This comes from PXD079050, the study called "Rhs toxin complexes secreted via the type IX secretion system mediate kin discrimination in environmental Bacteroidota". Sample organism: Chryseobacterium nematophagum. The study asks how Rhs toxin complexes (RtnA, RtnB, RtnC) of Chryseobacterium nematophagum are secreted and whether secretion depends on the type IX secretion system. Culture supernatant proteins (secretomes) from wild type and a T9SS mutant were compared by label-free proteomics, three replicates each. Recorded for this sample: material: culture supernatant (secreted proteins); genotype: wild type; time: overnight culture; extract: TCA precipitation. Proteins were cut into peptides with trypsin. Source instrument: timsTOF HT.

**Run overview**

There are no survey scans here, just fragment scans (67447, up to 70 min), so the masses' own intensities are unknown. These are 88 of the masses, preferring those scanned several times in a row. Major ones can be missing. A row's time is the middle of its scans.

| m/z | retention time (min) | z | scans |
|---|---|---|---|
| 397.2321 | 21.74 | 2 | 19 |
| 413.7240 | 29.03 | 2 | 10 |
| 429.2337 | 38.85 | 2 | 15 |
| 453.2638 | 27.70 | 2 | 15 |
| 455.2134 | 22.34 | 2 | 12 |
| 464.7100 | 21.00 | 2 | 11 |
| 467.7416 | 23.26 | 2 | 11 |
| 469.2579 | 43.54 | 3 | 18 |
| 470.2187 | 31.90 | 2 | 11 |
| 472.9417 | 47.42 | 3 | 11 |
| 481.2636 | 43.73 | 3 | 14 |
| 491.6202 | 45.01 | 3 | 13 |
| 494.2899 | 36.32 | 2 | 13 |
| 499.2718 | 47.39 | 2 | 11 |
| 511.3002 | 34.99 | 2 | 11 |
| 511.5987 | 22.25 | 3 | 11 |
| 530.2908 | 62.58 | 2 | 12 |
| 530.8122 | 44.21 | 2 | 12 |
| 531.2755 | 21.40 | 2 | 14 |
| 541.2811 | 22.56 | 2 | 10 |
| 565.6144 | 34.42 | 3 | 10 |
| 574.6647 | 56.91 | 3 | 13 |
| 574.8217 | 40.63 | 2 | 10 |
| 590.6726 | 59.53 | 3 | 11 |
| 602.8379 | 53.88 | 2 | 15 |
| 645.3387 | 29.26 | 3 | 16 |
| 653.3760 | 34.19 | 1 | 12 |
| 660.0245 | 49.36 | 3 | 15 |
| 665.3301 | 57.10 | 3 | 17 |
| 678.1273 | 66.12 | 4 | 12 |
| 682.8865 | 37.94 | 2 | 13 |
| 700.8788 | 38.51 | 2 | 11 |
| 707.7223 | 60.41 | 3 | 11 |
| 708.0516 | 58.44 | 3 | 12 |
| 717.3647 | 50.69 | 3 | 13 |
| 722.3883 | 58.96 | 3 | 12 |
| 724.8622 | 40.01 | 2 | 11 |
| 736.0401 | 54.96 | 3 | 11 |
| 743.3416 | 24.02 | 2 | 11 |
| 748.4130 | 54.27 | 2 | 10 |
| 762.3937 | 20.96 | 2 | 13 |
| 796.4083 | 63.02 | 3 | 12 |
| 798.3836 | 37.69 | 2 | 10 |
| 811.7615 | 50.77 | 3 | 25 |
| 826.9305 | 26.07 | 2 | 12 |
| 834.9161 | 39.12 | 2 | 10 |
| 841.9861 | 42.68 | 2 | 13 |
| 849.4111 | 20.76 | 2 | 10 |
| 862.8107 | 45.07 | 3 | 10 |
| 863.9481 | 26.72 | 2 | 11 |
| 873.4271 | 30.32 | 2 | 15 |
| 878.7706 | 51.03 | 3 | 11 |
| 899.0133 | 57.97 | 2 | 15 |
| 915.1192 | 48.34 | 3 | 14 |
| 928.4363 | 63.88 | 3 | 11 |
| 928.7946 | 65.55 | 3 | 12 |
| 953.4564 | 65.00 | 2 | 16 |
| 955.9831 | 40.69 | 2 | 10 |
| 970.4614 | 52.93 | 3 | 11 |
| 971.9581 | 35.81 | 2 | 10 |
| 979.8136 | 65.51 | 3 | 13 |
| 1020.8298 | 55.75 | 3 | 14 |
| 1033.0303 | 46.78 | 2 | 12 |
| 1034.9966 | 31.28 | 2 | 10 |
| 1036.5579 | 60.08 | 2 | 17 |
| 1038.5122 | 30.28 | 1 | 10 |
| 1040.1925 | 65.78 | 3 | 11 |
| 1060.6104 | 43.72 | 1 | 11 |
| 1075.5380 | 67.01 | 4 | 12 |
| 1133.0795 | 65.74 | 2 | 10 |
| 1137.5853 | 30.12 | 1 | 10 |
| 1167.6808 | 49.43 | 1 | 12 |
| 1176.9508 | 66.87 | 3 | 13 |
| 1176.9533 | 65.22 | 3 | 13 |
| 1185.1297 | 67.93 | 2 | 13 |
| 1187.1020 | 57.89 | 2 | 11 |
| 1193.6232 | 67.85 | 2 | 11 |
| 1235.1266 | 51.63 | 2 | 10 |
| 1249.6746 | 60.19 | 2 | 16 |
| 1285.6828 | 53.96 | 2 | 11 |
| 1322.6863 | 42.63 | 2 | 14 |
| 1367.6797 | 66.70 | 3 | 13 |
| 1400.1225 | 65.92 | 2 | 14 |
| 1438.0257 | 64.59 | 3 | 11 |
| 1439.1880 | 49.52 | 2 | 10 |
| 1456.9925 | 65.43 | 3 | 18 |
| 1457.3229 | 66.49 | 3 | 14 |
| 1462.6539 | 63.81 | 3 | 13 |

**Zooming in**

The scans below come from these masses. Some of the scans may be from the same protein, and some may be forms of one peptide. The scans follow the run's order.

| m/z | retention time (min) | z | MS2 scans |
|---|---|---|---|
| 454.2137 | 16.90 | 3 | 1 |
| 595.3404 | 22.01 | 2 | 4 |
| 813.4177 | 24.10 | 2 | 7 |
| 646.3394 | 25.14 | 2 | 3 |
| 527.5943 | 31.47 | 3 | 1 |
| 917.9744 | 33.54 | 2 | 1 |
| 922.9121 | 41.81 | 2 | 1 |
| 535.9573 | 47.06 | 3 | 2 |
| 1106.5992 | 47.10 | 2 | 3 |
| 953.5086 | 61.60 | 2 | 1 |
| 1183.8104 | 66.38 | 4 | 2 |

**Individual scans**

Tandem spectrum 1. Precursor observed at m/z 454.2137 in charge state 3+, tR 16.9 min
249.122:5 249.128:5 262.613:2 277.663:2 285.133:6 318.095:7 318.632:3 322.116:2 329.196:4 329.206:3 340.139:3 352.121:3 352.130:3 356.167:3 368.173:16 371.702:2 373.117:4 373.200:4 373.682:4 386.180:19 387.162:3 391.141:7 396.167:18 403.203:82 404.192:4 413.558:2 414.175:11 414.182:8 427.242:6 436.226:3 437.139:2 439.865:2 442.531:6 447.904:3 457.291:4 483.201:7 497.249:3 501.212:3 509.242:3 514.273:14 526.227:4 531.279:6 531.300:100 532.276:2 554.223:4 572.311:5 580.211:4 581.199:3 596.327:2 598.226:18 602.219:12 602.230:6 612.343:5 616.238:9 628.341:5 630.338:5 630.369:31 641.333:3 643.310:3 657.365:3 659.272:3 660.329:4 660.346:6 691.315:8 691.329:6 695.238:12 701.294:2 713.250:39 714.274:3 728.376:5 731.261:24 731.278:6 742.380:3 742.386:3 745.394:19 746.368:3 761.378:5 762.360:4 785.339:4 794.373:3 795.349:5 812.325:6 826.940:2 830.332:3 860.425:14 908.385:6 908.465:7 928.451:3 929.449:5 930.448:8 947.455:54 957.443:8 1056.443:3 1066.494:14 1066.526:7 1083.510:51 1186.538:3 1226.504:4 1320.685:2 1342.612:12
Ranked matches:
#1 EFHSDDVKNNR, probability 99%
Source protein: 3-hydroxyacyl-CoA dehydrogenase/enoyl-CoA hydratase family protein (D1632_10440, A0A3M7LD80)
Explained peaks: 531.300 y4, 403.203 y3, 947.455 y8, 713.250 b6-H2O, 630.369 y5, 731.261 b6, 745.394 y6, 386.180 a3, 396.167 b3-H2O, 598.226 b5-H2O, 514.273 y4-NH3, 860.425 y7, 1066.494 y9-H2O, 414.175 b3, 616.238 b5, 318.095 int. SDD, 483.201 b4-H2O, 812.325 b7-H2O, 285.133 int. FH, 249.122 a2, 929.449 y8-H2O, 728.376 y6-NH3, 373.200 y6 2+, 501.212 b4, 830.332 b7

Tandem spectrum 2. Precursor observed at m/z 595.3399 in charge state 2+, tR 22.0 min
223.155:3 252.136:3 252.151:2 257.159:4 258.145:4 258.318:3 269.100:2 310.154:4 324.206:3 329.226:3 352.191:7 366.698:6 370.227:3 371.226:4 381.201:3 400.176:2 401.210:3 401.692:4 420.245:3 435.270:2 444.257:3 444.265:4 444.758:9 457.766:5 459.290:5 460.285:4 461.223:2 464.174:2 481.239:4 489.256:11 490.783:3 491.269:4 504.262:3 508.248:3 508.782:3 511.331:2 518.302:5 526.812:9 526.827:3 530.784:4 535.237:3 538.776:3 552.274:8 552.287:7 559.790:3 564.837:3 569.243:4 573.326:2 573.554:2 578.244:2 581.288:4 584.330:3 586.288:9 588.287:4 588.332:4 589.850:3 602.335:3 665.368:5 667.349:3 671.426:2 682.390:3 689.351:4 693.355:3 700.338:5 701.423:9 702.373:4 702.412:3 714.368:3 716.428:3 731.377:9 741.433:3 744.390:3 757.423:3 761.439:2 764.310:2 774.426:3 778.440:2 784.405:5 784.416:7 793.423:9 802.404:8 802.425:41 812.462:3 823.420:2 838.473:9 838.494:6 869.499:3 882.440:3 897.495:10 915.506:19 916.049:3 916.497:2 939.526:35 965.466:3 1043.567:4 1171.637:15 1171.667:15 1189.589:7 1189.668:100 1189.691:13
Ranked matches:
#1 HLTHLEAIQK, probability 99%
Source protein: General stress protein (D1632_11195, A0A3M7LBM6)
Explained peaks: 1189.668 parent, 802.425 b7, 939.526 y8, 915.506 b8, 489.256 b4, 897.495 b8-H2O, 838.473 y7, 731.377 b6, 701.423 y6, 526.812 y9 2+, 352.191 b3, 459.290 y4, 784.405 b7-H2O, 518.302 y9-NH3 2+, 588.332 y5, 481.239 int. THLE, 258.145 y2-NH3, 257.159 y2-H2O, 371.226 y3-NH3, 1043.567 b9, 223.155 a2, 602.335 b5, 584.330 b5-H2O, 774.426 a7, 324.206 a3

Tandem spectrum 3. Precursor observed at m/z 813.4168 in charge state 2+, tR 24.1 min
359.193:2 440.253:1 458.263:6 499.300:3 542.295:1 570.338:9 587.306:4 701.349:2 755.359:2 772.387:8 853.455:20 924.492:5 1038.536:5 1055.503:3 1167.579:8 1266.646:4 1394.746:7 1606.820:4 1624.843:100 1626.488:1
Ranked matches: not identified
Some peaks fit a peptide that may have been co-isolated: TEKVENAPADAPNIR (2+), giving 359.193 b3, 458.263 b4, 499.300 y4, 570.338 y5, 587.306 b5, 701.349 b6, 772.387 b7, 853.455 y8, 924.492 y9, 1038.536 y10, 1055.503 b10, 1167.579 y11, 1266.646 y12, 1394.746 y13

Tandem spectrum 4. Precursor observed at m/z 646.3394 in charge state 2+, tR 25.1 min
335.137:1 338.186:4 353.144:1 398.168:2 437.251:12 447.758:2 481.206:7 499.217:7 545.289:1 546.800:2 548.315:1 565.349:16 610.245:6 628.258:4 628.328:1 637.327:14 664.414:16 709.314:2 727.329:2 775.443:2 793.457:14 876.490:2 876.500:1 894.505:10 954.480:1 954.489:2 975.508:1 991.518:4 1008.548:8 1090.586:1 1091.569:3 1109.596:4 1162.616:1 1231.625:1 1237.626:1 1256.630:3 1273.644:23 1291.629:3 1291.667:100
Ranked matches: no confident match

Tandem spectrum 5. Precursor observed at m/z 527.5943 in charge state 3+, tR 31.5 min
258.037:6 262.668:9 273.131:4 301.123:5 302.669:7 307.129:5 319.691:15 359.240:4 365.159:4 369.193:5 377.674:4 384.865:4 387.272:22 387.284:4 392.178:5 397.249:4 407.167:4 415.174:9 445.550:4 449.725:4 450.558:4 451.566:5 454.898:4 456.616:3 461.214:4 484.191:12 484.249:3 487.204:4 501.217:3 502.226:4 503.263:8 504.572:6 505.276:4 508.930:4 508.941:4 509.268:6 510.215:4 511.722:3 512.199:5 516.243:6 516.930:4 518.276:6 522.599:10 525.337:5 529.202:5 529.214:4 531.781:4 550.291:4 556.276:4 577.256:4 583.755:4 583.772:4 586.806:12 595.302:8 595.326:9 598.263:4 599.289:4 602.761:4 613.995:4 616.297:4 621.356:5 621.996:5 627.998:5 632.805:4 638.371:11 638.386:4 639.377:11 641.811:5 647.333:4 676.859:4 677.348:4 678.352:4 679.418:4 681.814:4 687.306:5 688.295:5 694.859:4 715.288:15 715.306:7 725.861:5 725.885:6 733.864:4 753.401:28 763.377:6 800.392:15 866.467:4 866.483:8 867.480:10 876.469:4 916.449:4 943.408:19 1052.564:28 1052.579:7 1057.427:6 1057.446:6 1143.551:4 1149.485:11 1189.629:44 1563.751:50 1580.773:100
Ranked matches:
#1 GGNYHWIDNHLVR, probability 99%
Source protein: Phosphoheptose isomerase (D1631_09230, A0A3M7TIQ9)
Explained peaks: 1580.773 parent, 1189.629 y9, 753.401 y6, 1052.564 y8, 387.272 y3, 943.408 b8, 319.691 y5 2+, 715.288 b6, 586.806 y9-NH3 2+, 638.371 y5, 262.668 y4 2+, 415.174 int. NYH, 866.483 y7, 518.276 y8-NH3 2+, 1057.446 b9, 621.356 y5-NH3, 451.566 y10 3+, 529.214 b5, 733.864 y11 2+

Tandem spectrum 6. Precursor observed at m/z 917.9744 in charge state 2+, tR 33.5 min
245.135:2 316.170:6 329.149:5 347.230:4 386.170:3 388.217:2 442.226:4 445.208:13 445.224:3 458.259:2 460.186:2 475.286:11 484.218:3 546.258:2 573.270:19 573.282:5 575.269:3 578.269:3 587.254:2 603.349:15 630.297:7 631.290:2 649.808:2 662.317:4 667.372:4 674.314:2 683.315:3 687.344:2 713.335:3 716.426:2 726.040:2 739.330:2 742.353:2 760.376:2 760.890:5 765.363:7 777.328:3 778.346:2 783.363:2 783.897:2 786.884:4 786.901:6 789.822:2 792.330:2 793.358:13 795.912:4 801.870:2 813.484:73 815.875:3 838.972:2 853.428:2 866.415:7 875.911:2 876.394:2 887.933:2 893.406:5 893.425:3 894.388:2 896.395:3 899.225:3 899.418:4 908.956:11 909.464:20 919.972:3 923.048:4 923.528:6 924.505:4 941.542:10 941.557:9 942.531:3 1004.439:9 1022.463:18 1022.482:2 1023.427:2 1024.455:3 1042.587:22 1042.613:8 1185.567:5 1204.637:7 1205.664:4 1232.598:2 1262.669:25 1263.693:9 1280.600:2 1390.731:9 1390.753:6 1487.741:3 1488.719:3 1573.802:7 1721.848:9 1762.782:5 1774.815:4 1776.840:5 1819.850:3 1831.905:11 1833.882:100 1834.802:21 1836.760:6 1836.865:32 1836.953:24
Ranked matches:
#1 LMAEQGYTQPIQQTVK, probability 99%
Source protein: 3-hydroxyacyl-CoA dehydrogenase/enoyl-CoA hydratase family protein (D1632_10440, A0A3M7LD80)
Explained peaks: 813.484 y7, 1262.669 y11, 1042.587 y9, 909.464 parent-NH3 2+, 573.270 b5, 1022.463 b9, 603.349 y5, 793.358 b7, 445.208 b4, 475.286 y4, 908.956 parent-H2O 2+, 941.542 y8, 1390.731 y12, 1004.439 b9-H2O, 1721.848 y15, 1573.802 y14-NH3, 765.363 a7, 630.297 b6, 786.901 y14-H2O 2+, 923.528 y8-H2O, 316.170 b3, 329.149 int. AEQ, 795.912 y14 2+, 924.505 y8-NH3, 1205.664 y10, 347.230 y3, 386.170 int. AEQG, 1488.719 b13, 245.135 b2, 460.186 int. MAEQ, 716.426 y6, 894.388 b8, 458.259 y4-NH3, 876.394 b8-H2O, 1232.598 b11

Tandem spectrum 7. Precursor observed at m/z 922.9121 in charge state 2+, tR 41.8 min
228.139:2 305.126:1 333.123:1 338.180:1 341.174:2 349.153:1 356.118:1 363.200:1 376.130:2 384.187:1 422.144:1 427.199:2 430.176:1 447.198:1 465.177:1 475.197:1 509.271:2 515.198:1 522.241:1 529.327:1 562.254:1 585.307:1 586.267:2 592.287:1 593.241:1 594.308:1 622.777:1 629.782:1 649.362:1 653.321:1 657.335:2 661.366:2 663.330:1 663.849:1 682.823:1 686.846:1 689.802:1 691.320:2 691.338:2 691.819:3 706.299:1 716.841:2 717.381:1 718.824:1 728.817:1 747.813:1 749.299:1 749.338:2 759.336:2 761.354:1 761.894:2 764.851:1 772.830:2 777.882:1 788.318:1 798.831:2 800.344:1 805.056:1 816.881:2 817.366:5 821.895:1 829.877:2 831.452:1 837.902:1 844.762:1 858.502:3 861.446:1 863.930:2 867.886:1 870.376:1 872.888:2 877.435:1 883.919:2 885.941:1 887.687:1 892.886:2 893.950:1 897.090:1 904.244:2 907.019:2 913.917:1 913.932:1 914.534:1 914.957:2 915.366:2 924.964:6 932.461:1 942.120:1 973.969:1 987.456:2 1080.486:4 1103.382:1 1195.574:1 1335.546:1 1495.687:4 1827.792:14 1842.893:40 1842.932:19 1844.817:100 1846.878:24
Ranked matches:
#1 WYDQGHQIC[+57.0215]FFTSR, probability 90%
Source protein: Phosphoheptose isomerase (D1631_09230, A0A3M7TIQ9)
Explained peaks: 1844.817 parent, 817.366 y6, 1495.687 y12, 829.877 y13 2+, 657.335 y5, 915.366 b7, 913.917 parent-H2O 2+, 800.344 y6-NH3, 363.200 y3, 593.241 b4, 465.177 b3, 1195.574 y9, 1335.546 b10

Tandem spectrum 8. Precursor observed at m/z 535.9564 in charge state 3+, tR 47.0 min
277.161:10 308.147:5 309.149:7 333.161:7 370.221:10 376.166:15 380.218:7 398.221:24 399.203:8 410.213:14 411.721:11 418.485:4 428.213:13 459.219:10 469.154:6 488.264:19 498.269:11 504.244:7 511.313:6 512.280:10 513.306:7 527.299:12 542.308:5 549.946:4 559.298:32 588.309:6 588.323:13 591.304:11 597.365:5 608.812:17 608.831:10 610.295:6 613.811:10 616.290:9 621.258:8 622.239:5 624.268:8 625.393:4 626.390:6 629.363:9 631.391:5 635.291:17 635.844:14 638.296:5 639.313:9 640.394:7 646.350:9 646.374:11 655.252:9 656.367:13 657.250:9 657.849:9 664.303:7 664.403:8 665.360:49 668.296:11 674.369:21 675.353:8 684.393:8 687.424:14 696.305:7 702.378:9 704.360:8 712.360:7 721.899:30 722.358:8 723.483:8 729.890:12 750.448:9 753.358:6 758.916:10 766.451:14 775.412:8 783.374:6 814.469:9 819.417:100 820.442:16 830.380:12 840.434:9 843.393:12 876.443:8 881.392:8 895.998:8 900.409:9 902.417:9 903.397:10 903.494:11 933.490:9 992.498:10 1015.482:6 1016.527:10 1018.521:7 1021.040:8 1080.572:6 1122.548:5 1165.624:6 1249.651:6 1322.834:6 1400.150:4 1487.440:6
Ranked matches:
#1 YLIFHLPYAFHGK, probability 99%
Source protein: Hydroxymethylglutaryl-CoA synthase family protein (D1632_07395, A0A3M7LA70)
Explained peaks: 819.417 y7, 665.360 y11 2+, 559.298 y5, 721.899 y12 2+, 398.221 int. IFH, 674.369 b5, 488.264 y4, 608.812 y10 2+, 410.213 y7 2+, 656.367 b5-H2O, 646.374 a5, 616.290 int. PYAFH, 722.358 y6

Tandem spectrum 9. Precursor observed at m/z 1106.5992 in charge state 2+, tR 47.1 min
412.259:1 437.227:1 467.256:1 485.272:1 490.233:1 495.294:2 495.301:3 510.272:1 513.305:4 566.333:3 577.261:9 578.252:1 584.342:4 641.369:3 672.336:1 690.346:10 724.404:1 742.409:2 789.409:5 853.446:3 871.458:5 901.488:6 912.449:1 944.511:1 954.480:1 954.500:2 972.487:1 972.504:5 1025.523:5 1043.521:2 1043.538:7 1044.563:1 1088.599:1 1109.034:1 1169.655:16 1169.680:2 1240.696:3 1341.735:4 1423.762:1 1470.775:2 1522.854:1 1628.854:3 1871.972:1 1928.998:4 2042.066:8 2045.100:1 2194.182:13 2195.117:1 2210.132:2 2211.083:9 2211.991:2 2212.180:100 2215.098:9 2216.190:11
Ranked matches:
#1 VAIGATAGTETAPGILVLSDNNK, probability 99%
Source protein: Uncharacterized protein (D1631_13710, A0A3M7TH55)
Explained peaks: 2212.180 parent, 1169.655 y11, 690.346 y6, 577.261 y5, 2042.066 y21, 1043.538 b12, 871.458 b10, 789.409 y7, 972.504 b11, 1025.523 b12-H2O, 513.305 b6, 1341.735 y13, 584.342 b7, 1928.998 y20, 566.333 b7-H2O, 641.369 b8, 1240.696 y12, 853.446 b10-H2O, 1628.854 y16, 495.294 b6-H2O, 1470.775 y14, 742.409 b9, 1423.762 b16, 1871.972 y19, 724.404 b9-H2O, 490.233 y4, 944.511 a11, 1522.854 b17, 954.480 b11-H2O, 672.336 y6-H2O, 412.259 b5

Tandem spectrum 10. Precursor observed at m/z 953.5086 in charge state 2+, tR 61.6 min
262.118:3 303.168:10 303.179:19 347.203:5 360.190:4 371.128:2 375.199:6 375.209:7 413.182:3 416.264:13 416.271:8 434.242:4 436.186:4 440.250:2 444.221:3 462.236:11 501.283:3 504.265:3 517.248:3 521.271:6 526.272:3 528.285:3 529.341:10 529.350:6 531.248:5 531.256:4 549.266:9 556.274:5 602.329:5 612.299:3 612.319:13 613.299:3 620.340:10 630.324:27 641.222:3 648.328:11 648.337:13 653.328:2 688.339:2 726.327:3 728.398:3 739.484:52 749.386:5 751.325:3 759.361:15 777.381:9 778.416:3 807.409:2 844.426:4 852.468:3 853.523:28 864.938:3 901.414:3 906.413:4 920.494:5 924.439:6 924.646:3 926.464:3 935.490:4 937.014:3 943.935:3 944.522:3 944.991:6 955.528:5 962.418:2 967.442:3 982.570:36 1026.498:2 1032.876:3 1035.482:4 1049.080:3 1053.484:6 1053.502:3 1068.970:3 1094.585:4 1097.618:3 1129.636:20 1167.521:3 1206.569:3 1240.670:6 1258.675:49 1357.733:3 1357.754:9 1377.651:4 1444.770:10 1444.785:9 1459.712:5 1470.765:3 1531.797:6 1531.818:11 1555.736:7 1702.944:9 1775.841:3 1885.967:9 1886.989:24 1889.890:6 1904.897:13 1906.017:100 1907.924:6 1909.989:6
Ranked matches:
#1 GFGLSSVEFENPLLIGAR, probability 99%
Source protein: Hydroxymethylglutaryl-CoA synthase family protein (D1632_07395, A0A3M7LA70)
Explained peaks: 1906.017 parent, 739.484 y7, 1258.675 y11, 982.570 y9, 853.523 y8, 630.324 b7-H2O, 1129.636 y10, 303.179 y3, 759.361 b8-H2O, 416.264 y4, 648.337 b7, 462.236 b5, 1531.818 y14, 620.340 a7, 1357.754 y12, 1444.785 y13, 549.266 b6, 777.381 b8, 1240.670 y11-H2O, 529.350 y5, 521.271 a6, 944.991 parent-NH3 2+, 924.439 b9, 1053.484 b10, 375.199 b4, 749.386 a8, 531.256 b6-H2O, 434.242 a5, 1035.482 b10-H2O, 1377.651 b13, 444.221 b5-H2O, 1167.521 b11, 262.118 b3

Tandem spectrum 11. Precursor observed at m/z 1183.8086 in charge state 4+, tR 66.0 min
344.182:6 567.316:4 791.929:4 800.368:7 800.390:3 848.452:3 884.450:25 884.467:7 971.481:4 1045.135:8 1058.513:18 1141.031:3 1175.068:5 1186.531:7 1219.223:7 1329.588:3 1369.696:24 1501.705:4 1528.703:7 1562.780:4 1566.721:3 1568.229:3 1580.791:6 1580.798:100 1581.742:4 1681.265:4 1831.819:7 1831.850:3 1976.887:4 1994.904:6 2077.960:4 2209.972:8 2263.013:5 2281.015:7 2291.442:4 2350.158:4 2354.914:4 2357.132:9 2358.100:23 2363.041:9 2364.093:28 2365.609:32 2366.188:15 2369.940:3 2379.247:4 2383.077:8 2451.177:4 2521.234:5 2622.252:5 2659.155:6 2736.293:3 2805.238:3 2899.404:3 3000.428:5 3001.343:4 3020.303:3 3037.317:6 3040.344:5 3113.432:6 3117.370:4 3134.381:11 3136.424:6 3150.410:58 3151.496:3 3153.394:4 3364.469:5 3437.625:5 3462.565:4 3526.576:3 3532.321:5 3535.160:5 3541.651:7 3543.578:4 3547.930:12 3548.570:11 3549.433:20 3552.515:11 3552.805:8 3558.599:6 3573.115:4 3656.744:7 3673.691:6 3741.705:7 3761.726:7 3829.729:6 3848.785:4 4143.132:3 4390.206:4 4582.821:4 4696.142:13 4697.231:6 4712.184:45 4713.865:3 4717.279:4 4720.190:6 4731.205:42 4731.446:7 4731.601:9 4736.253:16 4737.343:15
Ranked matches: not identified

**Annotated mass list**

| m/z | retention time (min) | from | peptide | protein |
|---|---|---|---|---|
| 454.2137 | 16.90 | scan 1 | EFHSDDVKNNR | 3-hydroxyacyl-CoA dehydrogenase/enoyl-CoA hydratase family protein (A0A3M7LD80) |
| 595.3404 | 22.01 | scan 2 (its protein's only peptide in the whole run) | HLTHLEAIQK | General stress protein (A0A3M7LBM6) (rests on one peptide) |
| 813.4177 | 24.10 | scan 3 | unknown | - |
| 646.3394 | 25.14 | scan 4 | unknown | - |
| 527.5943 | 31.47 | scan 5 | GGNYHWIDNHLVR | Phosphoheptose isomerase (A0A3M7TIQ9) |
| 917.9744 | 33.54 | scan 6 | LMAEQGYTQPIQQTVK | 3-hydroxyacyl-CoA dehydrogenase/enoyl-CoA hydratase family protein (A0A3M7LD80) |
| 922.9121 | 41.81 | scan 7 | WYDQGHQIC[+57.0215]FFTSR | Phosphoheptose isomerase (A0A3M7TIQ9) |
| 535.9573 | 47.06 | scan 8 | YLIFHLPYAFHGK | Hydroxymethylglutaryl-CoA synthase family protein (A0A3M7LA70) |
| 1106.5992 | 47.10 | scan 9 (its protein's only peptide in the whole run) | VAIGATAGTETAPGILVLSDNNK | Uncharacterized protein (A0A3M7TH55) (rests on one peptide) |
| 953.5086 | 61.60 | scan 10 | GFGLSSVEFENPLLIGAR | Hydroxymethylglutaryl-CoA synthase family protein (A0A3M7LA70) |
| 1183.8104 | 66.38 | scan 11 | unknown | - |

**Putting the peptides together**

- Scans 1 and 6: 2 peptides of 3-hydroxyacyl-CoA dehydrogenase/enoyl-CoA hydratase family protein (D1632_10440, A0A3M7LD80). These scans cover residues 639-649 and 699-714 of its 801 residues.
- Scans 5 and 7: 2 peptides of Phosphoheptose isomerase (D1631_09230, A0A3M7TIQ9). These scans cover residues 56-69 and 98-110 of its 134 residues.
- Scans 8 and 10: 2 peptides of Hydroxymethylglutaryl-CoA synthase family protein (D1632_07395, A0A3M7LA70). These scans cover residues 264-276 and 419-436 of its 442 residues.